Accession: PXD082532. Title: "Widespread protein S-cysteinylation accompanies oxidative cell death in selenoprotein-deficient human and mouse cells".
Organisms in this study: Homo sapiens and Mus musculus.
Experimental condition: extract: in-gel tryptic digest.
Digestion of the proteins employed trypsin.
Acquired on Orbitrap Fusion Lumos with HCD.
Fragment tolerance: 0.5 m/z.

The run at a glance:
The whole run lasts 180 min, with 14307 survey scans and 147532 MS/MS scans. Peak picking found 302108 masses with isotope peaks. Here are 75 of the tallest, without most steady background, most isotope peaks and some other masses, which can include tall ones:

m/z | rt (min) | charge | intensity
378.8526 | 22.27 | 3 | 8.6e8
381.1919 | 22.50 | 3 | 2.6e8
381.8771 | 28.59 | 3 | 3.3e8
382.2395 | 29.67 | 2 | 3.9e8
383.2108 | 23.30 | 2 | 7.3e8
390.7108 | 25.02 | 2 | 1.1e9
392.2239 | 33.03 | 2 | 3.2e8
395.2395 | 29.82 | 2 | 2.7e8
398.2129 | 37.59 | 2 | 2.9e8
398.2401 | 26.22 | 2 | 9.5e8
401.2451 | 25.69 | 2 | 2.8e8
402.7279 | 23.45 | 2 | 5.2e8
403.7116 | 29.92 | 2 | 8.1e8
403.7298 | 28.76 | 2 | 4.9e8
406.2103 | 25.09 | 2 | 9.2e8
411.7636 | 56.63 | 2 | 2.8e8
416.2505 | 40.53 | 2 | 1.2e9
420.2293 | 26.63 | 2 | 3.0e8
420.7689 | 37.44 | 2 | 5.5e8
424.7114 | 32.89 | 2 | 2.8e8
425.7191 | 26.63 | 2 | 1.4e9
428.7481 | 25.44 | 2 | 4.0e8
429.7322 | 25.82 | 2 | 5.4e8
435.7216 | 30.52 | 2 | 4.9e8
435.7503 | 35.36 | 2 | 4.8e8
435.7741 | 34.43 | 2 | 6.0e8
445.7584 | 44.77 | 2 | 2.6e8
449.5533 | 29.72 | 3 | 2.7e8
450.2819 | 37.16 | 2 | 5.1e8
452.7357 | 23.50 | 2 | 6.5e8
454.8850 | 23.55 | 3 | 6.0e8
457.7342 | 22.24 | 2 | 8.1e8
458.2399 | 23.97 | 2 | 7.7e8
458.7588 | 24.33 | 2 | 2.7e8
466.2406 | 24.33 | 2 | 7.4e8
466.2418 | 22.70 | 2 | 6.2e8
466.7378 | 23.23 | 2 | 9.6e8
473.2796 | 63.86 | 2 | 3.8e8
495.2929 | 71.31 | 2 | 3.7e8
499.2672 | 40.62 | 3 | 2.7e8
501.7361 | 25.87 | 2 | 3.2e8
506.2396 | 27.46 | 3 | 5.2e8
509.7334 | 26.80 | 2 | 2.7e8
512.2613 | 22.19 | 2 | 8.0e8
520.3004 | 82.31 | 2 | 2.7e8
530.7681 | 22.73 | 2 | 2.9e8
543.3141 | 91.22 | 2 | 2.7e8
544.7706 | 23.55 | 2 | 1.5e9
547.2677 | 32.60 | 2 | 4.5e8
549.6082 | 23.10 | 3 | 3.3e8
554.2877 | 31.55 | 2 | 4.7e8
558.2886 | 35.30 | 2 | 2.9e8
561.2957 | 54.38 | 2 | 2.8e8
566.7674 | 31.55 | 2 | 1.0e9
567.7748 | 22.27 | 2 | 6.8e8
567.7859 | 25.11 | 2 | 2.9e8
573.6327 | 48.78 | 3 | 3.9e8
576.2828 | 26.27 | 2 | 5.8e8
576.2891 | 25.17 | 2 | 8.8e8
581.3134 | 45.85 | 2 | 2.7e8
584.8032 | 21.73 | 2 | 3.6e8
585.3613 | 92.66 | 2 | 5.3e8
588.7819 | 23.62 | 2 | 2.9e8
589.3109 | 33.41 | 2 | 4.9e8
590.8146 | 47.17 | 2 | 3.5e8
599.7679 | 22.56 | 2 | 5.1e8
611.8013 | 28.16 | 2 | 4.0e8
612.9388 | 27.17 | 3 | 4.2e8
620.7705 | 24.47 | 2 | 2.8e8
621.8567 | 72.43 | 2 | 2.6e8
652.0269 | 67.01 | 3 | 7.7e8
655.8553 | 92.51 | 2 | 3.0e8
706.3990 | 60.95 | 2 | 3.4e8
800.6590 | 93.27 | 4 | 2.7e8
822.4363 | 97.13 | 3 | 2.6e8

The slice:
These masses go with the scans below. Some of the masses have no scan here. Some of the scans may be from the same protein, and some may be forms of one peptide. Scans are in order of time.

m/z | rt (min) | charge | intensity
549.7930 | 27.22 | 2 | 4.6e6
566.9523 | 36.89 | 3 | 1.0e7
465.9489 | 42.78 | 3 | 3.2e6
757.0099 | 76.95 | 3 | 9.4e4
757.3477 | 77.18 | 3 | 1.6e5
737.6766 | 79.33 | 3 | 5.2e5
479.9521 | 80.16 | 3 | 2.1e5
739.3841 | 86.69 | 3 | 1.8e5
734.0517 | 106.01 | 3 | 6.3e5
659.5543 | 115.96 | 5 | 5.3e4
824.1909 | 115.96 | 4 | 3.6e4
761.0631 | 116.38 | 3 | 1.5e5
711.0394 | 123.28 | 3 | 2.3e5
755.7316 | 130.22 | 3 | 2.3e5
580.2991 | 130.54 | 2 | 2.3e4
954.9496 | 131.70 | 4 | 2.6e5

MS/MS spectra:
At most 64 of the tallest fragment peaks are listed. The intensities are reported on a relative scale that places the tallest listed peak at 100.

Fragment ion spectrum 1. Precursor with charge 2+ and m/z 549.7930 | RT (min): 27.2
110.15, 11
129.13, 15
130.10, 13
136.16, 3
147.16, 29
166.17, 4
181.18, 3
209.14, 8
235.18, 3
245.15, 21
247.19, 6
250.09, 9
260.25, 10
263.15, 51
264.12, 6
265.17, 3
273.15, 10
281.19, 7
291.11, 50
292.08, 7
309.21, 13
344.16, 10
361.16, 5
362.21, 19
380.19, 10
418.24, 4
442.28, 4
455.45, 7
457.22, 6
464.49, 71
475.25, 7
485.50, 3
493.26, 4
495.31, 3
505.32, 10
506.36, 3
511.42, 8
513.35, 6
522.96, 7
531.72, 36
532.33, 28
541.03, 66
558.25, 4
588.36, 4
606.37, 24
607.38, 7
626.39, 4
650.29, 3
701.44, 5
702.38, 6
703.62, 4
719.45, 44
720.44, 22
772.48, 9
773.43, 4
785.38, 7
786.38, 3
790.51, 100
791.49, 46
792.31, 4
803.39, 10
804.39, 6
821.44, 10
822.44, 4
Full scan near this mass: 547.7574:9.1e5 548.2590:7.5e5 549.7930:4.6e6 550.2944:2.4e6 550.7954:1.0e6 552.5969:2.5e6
Rank 1: (ac)-EHALTSGTIK - leaning
Peak labels: y1 = 147.16; y2 = 260.25; y4 = 418.24; y5 = 505.32; y6 = 606.37; y7 = 719.45; y8 = 790.51; y9++ = 464.49; b2 = 309.21; b3 = 380.19; b4 = 493.26; y1-H2O = 129.13; y3-NH3 = 344.16; y6-H2O = 588.36; y7-H2O = 701.44; y7-NH3 = 702.38; y8-H2O = 772.48; b2-H2O = 291.11; b3-H2O = 362.21; b4-H2O = 475.25; b8-H2O = 821.44; a2 = 281.19; precursor-H2O++ = 541.03; immonium H = 110.15; y5 M+1 = 506.36; y6 M+1 = 607.38; y7 M+1 = 720.44; y8 M+1 = 791.49; b8-H2O M+1 = 822.44

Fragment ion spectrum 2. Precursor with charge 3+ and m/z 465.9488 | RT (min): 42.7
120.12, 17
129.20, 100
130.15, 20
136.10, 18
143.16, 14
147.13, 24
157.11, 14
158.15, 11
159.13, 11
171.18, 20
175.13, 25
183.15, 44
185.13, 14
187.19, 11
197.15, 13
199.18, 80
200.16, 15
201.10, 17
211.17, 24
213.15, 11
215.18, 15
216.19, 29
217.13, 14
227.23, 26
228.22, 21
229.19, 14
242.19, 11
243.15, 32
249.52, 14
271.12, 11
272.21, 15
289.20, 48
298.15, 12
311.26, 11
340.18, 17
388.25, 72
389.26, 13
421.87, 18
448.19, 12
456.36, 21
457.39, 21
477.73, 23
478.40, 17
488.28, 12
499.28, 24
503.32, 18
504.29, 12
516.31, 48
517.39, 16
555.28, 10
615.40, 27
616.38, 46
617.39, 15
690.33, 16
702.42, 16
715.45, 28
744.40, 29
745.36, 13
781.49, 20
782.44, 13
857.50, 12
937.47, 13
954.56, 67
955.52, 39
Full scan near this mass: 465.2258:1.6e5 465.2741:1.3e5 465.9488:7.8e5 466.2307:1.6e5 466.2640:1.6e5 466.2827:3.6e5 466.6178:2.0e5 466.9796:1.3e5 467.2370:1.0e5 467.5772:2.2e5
Rank 1: ILSKPIEVQVGGR - confident
Peak labels: y1 = 175.13; y3 = 289.20; y4 = 388.25; y5 = 516.31; y6 = 615.40; y7 = 744.40; y8 = 857.50; y9 = 954.56; y9++ = 477.73; b2 = 227.23; b7 = 781.49; y1-H2O = 157.11; y2-NH3 = 215.18; y5-NH3 = 499.28; a2 = 199.18; y4 M+1 = 389.26; y5 M+1 = 517.39; y7 M+1 = 745.36; b7 M+1 = 782.44; y9 M+1 = 955.52

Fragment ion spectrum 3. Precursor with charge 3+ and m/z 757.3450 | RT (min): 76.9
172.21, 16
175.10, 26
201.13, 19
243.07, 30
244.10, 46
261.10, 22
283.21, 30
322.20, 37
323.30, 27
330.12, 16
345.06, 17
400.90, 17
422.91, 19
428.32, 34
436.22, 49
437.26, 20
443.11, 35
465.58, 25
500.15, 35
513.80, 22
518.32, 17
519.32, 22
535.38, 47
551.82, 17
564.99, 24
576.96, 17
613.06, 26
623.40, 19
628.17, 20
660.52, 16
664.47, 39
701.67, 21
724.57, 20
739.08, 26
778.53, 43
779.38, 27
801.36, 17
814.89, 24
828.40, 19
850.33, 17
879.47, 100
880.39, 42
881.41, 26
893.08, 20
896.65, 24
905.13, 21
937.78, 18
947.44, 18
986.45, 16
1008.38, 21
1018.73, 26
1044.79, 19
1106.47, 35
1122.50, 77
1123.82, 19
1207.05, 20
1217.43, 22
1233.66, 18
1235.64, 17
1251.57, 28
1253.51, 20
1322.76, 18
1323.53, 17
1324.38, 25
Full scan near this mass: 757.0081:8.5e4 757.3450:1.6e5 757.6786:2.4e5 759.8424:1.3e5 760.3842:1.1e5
Rank 1: (carb)-AM(ox)LSGPGQFAENETNEVNFR - leaning
Peak labels: y1 = 175.10; y2 = 322.20; y3 = 436.22; y4 = 535.38; y5 = 664.47; y6 = 778.53; y7 = 879.47; y8 = 1008.38; y9 = 1122.50; y10 = 1251.57; y11 = 1322.76; y16++ = 905.13; b5 = 519.32; b8 = 801.36; y4-NH3 = 518.32; b2-H2O = 244.10; y3 M+1 = 437.26; y6 M+1 = 779.38; y7 M+1 = 880.39

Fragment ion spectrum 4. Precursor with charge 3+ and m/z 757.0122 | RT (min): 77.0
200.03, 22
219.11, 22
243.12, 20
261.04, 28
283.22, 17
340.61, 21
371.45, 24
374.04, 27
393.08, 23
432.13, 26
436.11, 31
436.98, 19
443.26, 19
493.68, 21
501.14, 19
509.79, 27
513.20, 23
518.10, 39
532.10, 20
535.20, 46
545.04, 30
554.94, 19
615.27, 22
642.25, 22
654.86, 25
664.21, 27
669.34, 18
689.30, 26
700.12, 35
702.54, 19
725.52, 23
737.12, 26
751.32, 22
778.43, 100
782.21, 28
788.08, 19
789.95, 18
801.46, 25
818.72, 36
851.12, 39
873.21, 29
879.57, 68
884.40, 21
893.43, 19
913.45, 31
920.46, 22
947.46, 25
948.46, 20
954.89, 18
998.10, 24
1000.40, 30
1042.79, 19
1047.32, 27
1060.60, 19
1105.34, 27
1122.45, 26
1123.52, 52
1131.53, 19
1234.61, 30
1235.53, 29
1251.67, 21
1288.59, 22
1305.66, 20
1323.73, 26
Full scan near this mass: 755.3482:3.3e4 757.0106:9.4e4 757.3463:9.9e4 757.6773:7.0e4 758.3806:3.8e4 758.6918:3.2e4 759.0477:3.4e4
Rank 1: (ac)-AM(ox)LSGPGQFAENETNEVNFR - leaning
Peak labels: y3 = 436.11; y4 = 535.20; y5 = 664.21; y6 = 778.43; y9 = 1122.45; b2 = 261.04; b3 = 374.04; b5 = 518.10; b6 = 615.27; b9 = 947.46; b10++ = 509.79; b8-H2O = 782.21; b10-H2O = 1000.40

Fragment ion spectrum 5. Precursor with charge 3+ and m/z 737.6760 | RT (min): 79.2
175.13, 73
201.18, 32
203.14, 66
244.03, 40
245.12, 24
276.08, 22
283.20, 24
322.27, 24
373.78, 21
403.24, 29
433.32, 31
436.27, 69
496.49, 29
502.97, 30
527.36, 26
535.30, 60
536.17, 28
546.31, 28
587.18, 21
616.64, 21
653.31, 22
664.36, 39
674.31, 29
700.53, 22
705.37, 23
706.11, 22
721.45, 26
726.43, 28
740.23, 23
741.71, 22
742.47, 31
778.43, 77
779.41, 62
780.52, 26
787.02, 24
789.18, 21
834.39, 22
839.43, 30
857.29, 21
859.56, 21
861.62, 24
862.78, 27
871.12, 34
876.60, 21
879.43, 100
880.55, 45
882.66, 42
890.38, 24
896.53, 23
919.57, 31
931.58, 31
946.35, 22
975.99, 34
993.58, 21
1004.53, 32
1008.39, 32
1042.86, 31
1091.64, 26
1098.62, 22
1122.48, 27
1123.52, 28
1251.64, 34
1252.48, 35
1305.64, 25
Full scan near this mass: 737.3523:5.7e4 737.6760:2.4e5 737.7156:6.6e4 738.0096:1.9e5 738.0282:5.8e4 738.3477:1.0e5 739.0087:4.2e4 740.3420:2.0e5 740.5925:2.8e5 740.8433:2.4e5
Rank 1: AMLSGPGQFAENETNEVNFR - confident
Peak labels: y1 = 175.13; y2 = 322.27; y3 = 436.27; y4 = 535.30; y5 = 664.36; y6 = 778.43; y7 = 879.43; y8 = 1008.39; y9 = 1122.48; y10 = 1251.64; y15++ = 876.60; b2 = 203.14; b4 = 403.24; b8 = 742.47; y11-NH3 = 1305.64; y12-H2O++ = 726.43; y4 M+1 = 536.17; y7 M+1 = 880.55

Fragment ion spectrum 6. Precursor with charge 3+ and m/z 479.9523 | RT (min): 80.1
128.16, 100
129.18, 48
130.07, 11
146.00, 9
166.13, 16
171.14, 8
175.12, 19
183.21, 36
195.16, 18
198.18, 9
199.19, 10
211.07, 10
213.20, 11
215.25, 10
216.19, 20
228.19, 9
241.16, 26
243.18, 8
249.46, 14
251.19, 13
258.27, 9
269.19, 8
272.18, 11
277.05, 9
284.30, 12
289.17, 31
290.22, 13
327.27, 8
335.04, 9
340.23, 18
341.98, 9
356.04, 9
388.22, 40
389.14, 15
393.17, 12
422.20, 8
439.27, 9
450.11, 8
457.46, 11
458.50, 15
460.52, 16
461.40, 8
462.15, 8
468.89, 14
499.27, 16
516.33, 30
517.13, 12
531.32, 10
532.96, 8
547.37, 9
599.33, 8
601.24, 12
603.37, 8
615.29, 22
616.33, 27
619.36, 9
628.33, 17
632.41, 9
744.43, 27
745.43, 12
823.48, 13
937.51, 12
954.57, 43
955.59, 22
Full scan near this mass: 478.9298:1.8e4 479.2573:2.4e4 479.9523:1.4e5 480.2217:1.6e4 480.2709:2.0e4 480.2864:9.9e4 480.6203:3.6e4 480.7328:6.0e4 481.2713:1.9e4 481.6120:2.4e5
Relative to scan 2, the neutral mass is about 42.01 Da heavier. Shared peaks include that scan's y1, y3, y4, y5, y6, y7 and y9. Moved by the same mass: scan 2's b2 to 269.19, b7 to 823.48.
Rank 1: (ac)-ILSKPIEVQVGGR - fairly confident
Peak labels: y1 = 175.12; y3 = 289.17; y4 = 388.22; y5 = 516.33; y6 = 615.29; y7 = 744.43; y9 = 954.57; b2 = 269.19; b7 = 823.48; b12++ = 632.41; y3-NH3 = 272.18; y5-NH3 = 499.27; y9-NH3 = 937.51; b2-H2O = 251.19; a1 = 128.16; a2 = 241.16; y4 M+1 = 389.14; y5 M+1 = 517.13; y7 M+1 = 745.43; y9 M+1 = 955.59

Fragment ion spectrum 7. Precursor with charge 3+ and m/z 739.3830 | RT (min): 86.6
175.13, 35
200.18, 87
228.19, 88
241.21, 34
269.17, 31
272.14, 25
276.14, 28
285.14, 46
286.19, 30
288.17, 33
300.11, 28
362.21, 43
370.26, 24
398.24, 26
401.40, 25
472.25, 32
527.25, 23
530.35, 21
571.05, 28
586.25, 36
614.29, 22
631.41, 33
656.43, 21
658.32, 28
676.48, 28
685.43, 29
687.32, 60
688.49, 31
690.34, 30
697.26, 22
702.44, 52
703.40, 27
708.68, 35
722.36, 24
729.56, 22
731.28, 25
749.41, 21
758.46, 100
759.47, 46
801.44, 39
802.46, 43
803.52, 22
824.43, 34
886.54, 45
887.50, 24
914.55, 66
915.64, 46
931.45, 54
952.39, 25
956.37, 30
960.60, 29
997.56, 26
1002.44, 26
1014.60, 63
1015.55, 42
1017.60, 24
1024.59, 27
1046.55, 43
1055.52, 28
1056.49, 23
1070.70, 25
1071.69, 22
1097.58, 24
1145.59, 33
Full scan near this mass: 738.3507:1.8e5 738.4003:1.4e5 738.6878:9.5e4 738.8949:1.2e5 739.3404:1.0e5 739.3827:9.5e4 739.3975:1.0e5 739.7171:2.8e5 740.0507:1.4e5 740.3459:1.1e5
Rank 1: NLGIESQVDVM(ox)QQATNAILR - confident
Peak labels: y1 = 175.13; y2 = 288.17; y3 = 401.40; y4 = 472.25; y5 = 586.25; y6 = 687.32; y7 = 758.46; y8 = 886.54; y9 = 1014.60; b2 = 228.19; b3 = 285.14; b4 = 398.24; b5 = 527.25; b6 = 614.29; b10 = 1055.52; y9-NH3 = 997.56; b8-NH3 = 824.43; a2 = 200.18; a4 = 370.26; b9 or b18-H2O++ = 956.37; y7 M+1 = 759.47; y8 M+1 = 887.50; y9 M+1 = 1015.55; b10 M+1 = 1056.49

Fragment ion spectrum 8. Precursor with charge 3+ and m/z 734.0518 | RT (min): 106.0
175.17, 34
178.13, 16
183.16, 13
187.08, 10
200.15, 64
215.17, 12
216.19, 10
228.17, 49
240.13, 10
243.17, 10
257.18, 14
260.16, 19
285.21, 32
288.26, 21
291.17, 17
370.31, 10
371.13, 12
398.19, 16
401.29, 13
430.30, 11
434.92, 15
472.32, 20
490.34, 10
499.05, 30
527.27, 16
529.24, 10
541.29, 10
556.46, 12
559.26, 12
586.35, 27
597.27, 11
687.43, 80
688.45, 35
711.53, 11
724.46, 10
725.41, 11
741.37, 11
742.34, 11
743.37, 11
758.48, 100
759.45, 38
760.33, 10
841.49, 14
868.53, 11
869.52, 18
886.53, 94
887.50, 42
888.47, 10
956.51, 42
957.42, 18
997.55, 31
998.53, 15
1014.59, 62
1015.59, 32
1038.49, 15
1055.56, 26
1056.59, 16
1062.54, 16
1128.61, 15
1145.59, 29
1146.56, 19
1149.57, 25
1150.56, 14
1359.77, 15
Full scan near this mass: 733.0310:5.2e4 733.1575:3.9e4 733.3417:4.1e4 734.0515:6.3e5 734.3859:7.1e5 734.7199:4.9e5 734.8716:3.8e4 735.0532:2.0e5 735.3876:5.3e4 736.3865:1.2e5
Against scan 7, this peptide measures about 15.99 Da lighter. Shared peaks include scan 7's y2, y3, y4, y5, y6, y7, y8 and y9.
Rank 1: NLGIESQVDVMQQATNAILR - confident
Peak labels: y1 = 175.17; y2 = 288.26; y3 = 401.29; y4 = 472.32; y5 = 586.35; y6 = 687.43; y7 = 758.48; y8 = 886.53; y9 = 1014.59; y10 = 1145.59; y12 = 1359.77; b2 = 228.17; b3 = 285.21; b4 = 398.19; b5 = 527.27; b8 = 841.49; b9 = 956.51; b10 = 1055.56; y8-H2O = 868.53; y8-NH3 = 869.52; y9-NH3 = 997.55; y10-NH3 = 1128.61; b6-NH3 = 597.27; b7-H2O = 724.46; b7-NH3 = 725.41; b10-NH3 = 1038.49; a2 = 200.15; a3 = 257.18; a4 = 370.31; y6 M+1 = 688.45; y7 M+1 = 759.45; y8 M+1 = 887.50; b9 M+1 = 957.42; y9-NH3 M+1 = 998.53; y9 M+1 = 1015.59; b10 M+1 = 1056.59; y10 M+1 = 1146.56

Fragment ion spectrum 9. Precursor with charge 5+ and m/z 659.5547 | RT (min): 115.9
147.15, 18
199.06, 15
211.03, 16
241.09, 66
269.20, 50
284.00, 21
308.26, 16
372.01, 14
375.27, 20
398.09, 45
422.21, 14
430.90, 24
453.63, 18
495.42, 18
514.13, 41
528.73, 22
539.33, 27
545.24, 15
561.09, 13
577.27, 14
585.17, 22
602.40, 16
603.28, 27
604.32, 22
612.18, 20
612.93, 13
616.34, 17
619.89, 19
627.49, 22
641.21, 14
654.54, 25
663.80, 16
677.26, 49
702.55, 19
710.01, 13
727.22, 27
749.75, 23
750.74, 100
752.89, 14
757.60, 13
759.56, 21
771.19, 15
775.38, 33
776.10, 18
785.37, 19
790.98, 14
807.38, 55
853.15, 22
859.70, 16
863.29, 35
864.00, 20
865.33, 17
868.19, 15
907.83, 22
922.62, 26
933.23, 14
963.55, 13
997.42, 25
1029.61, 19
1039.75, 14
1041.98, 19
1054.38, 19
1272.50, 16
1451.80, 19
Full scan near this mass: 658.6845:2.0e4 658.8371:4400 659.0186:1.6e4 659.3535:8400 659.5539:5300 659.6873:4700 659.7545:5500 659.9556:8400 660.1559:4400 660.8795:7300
Rank 1: (ac)-LLELLGHYQESGSVIIFVDKQEHADGLLK - doubtful
Peak labels: y1 = 147.15; y5 = 545.24; y6 = 616.34; y11++ = 627.49; y12++ = 677.26; y13++ = 750.74; y14++ = 807.38; y15++ = 863.29; b2 = 269.20; b3 = 398.09; b10++ = 619.89; b14++ = 785.37; b8-H2O = 963.55; b13-H2O = 1451.80; b14-H2O++ = 776.10; a2 = 241.09

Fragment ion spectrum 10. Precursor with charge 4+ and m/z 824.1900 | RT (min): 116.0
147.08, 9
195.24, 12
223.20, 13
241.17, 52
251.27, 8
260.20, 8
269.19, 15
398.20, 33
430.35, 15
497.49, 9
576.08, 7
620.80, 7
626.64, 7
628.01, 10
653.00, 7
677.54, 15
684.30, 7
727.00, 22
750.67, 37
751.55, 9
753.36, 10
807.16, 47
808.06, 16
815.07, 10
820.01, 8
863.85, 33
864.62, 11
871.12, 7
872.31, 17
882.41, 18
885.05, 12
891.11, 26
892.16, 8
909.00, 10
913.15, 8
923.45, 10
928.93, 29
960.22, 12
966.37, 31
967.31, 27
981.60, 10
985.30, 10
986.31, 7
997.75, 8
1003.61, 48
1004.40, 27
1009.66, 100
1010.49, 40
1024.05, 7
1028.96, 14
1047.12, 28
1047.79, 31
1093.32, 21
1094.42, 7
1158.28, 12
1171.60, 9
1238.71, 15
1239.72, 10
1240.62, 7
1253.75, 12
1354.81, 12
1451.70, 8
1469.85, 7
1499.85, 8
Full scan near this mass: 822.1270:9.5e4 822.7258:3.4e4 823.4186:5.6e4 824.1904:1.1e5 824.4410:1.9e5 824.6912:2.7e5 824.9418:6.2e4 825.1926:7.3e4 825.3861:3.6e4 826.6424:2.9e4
Rank 1: (ac)-LLELLGHYQESGSVIIFVDKQEHADGLLK - tentative
Peak labels: y1 = 147.08; y2 = 260.20; y4 = 430.35; y7 = 753.36; y8 = 882.41; y9 = 1010.49; y11 = 1253.75; y13 = 1499.85; y13++ = 750.67; y14++ = 807.16; y15++ = 863.85; y15+++ = 576.08; y16++ = 913.15; y18++ = 985.30; y19++ = 1028.96; y20++ = 1093.32; y24+++ = 891.11; y26+++ = 966.37; y27+++ = 1009.66; y28+++ = 1047.12; b2 = 269.19; b3 = 398.20; b8 = 981.60; b13 = 1469.85; b2-H2O = 251.27; b13-H2O = 1451.70; a2 = 241.17; b10 or y22++ = 1238.71

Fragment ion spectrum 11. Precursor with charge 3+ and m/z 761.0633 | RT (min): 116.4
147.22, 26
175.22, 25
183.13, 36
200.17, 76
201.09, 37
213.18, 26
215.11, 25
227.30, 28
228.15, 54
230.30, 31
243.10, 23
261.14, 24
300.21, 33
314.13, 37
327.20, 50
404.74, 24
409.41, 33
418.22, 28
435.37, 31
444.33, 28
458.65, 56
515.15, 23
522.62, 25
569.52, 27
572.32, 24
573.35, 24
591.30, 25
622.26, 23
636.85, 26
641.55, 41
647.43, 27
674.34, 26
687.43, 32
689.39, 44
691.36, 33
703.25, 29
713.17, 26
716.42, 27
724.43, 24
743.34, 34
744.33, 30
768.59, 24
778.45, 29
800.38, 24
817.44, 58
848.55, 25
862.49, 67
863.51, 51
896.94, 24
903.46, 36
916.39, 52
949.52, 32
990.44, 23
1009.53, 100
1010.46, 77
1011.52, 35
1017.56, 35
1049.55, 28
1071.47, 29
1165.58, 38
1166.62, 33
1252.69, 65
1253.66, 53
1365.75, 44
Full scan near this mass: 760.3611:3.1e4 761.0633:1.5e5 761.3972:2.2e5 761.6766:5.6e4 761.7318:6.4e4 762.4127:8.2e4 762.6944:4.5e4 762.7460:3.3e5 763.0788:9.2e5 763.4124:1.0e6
Rank 1: NLVQSM(ox)QVLSGVFTDVEASLK - confident
Peak labels: y1 = 147.22; y4 = 418.22; y8 = 862.49; y9 = 1009.53; y11 = 1165.58; y12 = 1252.69; y13 = 1365.75; b2 = 228.15; b3 = 327.20; b6 = 689.39; b7 = 817.44; b8 = 916.39; b12++ = 636.85; y2-NH3 = 243.10; y13-H2O++ = 674.34; b7-NH3 = 800.38; a2 = 200.17; y9 M+1 = 1010.46; y11 M+1 = 1166.62; y12 M+1 = 1253.66

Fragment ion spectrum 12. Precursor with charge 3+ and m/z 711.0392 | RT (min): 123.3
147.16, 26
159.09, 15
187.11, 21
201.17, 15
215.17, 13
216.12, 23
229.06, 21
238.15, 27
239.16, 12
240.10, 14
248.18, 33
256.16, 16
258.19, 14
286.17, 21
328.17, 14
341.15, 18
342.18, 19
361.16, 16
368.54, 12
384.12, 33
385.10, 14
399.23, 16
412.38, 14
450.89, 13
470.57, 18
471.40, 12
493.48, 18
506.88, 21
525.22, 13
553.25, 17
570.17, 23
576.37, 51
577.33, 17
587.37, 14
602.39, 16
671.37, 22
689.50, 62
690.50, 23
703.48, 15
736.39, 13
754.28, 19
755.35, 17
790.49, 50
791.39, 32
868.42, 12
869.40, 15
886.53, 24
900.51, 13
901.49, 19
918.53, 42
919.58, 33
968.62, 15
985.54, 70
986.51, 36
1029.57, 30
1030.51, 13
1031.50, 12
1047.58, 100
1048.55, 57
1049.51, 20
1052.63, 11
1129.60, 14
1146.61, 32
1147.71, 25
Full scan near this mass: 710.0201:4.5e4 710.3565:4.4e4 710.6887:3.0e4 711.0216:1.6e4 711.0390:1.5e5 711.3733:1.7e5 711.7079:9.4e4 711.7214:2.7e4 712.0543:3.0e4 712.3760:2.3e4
Rank 1: (ac)-VNQWTTNVVEQTLSQLTK - tentative
Peak labels: y1 = 147.16; y2 = 248.18; y3 = 361.16; y5 = 576.37; y6 = 689.50; y7 = 790.49; y8 = 918.53; y9 = 1047.58; y10 = 1146.61; b2 = 256.16; b3 = 384.12; b4 = 570.17; b8 = 985.54; y8-H2O = 900.51; y8-NH3 = 901.49; y10-NH3 = 1129.60; b2-H2O = 238.15; b4-NH3 = 553.25; b6-H2O = 754.28; b7-H2O = 868.42; b7-NH3 = 869.40; b5 or b11++ = 671.37; immonium W = 159.09; y5 M+1 = 577.33; y6 M+1 = 690.50; y7 M+1 = 791.39; b8 M+1 = 986.51; y9 M+1 = 1048.55; y10 M+1 = 1147.71

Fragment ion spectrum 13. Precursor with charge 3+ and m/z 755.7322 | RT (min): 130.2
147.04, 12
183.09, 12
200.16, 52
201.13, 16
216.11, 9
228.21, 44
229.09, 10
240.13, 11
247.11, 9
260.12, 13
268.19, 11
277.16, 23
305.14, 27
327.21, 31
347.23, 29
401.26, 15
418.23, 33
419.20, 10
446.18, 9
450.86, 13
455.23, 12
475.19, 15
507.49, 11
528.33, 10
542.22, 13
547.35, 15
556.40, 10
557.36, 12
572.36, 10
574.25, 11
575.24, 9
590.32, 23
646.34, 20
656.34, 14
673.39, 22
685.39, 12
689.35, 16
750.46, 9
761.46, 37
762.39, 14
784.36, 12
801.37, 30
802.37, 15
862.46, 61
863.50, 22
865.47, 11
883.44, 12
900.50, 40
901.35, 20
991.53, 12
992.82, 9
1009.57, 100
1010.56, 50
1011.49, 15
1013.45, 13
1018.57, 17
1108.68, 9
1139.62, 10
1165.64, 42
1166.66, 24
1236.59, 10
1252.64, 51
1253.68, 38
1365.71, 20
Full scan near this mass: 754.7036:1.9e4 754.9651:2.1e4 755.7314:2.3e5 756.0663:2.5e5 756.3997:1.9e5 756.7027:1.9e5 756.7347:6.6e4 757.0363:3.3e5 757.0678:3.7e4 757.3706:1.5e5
Against scan 11, this peptide measures about 15.99 Da lighter. Recurring here: that scan's b3, y1, y4, y8, y9, y11, y12 and y13. Shifted by that mass: that scan's b6 to 673.39, b7 to 801.37, b8 to 900.50.
Rank 1: NLVQSMQVLSGVFTDVEASLK - confident
Peak labels: y1 = 147.04; y2 = 260.12; y3 = 347.23; y4 = 418.23; y5 = 547.35; y6 = 646.34; y7 = 761.46; y8 = 862.46; y9 = 1009.57; y10 = 1108.68; y11 = 1165.64; y12 = 1252.64; y13 = 1365.71; b2 = 228.21; b3 = 327.21; b4 = 455.23; b5 = 542.22; b6 = 673.39; b7 = 801.37; b8 = 900.50; b9 = 1013.45; y9-H2O = 991.53; b6-NH3 = 656.34; b7-NH3 = 784.36; b8-NH3 = 883.44; b11-H2O = 1139.62; a2 = 200.16; y4-NH3 or b7++ = 401.26; y4 M+1 = 419.20; y7 M+1 = 762.39; b7 M+1 = 802.37; y8 M+1 = 863.50; b8 M+1 = 901.35; y9 M+1 = 1010.56; y11 M+1 = 1166.66; y12 M+1 = 1253.68

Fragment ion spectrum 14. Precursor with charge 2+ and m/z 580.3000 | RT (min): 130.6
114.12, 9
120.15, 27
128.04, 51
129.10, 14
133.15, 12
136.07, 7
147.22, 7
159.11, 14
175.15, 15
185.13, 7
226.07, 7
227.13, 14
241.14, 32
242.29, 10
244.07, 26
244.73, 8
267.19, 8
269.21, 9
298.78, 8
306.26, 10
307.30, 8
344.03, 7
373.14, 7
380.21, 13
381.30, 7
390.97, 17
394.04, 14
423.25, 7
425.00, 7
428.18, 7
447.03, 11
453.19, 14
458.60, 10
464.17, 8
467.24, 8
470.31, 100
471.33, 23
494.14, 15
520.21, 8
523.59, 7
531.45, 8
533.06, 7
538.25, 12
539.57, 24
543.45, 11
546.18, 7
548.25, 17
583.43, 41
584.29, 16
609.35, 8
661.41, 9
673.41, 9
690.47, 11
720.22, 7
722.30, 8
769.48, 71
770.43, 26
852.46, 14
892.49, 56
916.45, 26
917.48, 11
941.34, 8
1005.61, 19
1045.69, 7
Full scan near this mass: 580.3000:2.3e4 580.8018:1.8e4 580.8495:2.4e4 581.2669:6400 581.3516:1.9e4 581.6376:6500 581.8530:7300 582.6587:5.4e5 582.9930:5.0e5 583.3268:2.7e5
Rank 1: none found

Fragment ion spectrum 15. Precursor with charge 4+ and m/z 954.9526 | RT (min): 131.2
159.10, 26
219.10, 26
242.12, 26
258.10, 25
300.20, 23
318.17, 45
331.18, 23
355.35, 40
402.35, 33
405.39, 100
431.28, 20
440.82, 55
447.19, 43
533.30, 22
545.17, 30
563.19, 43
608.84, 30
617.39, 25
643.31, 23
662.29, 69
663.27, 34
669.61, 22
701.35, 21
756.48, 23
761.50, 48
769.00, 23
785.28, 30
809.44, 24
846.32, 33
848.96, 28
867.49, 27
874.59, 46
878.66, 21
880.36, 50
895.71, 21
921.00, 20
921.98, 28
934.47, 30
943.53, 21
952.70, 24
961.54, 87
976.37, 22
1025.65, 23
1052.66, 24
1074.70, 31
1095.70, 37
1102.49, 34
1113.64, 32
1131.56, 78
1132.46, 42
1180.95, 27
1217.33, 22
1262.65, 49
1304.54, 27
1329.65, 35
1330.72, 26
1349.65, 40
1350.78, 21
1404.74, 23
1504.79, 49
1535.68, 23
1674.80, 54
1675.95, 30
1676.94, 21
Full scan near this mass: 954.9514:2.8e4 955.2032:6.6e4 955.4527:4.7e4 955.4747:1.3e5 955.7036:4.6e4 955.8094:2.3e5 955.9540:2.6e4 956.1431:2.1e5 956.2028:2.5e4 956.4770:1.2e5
Rank 1: C(nem)PDGGDNADSSNTALNMPVIPM(ox)NTIAEAVIEMINR selected as M+2 - doubtful; C(nem)PDGGDNADSSNTALNM(ox)PVIPMNTIAEAVIEMINR selected as M+2 - doubtful; C(nem)PDGGDN(deam)ADSSNTALNMPVIPM(ox)NTIAEAVIEMINR selected as M+1 - doubtful
Peak labels for the first candidate: y3 = 402.35; y4 = 533.30; y5 = 662.29; y7 = 874.59; y9 = 1074.70; b18++ = 943.53; b18-H2O++ = 934.47; y5 M+1 = 663.27

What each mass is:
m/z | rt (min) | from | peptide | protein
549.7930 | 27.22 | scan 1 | (ac)-EHALTSGTIK (uncertain) | ELOC, if the peptide is right
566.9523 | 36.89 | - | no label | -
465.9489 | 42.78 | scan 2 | ILSKPIEVQVGGR | Ddx46
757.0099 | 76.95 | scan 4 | (ac)-AM(ox)LSGPGQFAENETNEVNFR (uncertain) | ELOC, if the peptide is right
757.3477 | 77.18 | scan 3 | (carb)-AM(ox)LSGPGQFAENETNEVNFR (uncertain) | ELOC, if the peptide is right
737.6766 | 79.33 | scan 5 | AMLSGPGQFAENETNEVNFR | ELOC
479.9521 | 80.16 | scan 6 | (ac)-ILSKPIEVQVGGR | Ddx46
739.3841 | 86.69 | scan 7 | NLGIESQVDVM(ox)QQATNAILR | Ddx46
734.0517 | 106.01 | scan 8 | NLGIESQVDVMQQATNAILR | Ddx46
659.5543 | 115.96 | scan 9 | (ac)-LLELLGHYQESGSVIIFVDKQEHADGLLK (only a guess) | Ddx46, if the peptide is right
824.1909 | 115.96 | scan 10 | (ac)-LLELLGHYQESGSVIIFVDKQEHADGLLK (uncertain) | Ddx46, if the peptide is right
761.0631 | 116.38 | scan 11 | NLVQSM(ox)QVLSGVFTDVEASLK | PTPN23
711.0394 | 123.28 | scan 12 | (ac)-VNQWTTNVVEQTLSQLTK (uncertain) | DYNLT1, if the peptide is right
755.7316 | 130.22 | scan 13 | NLVQSMQVLSGVFTDVEASLK | PTPN23
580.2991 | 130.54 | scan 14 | no label | -
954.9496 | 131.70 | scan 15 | C(nem)PDGGDNADSSNTALNMPVIPM(ox)NTIAEAVIEMINR selected as M+2 (only a guess) | OGT, if the peptide is right

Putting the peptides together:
- Scans 2, 6, 7 and 8: 2 peptides of Probable ATP-dependent RNA helicase DDX46 (Ddx46, Q569Z5, Mus musculus). These scans cover residues 574-586 and 864-883 of its 1032 residues. Scans 9 and 10 may belong here too.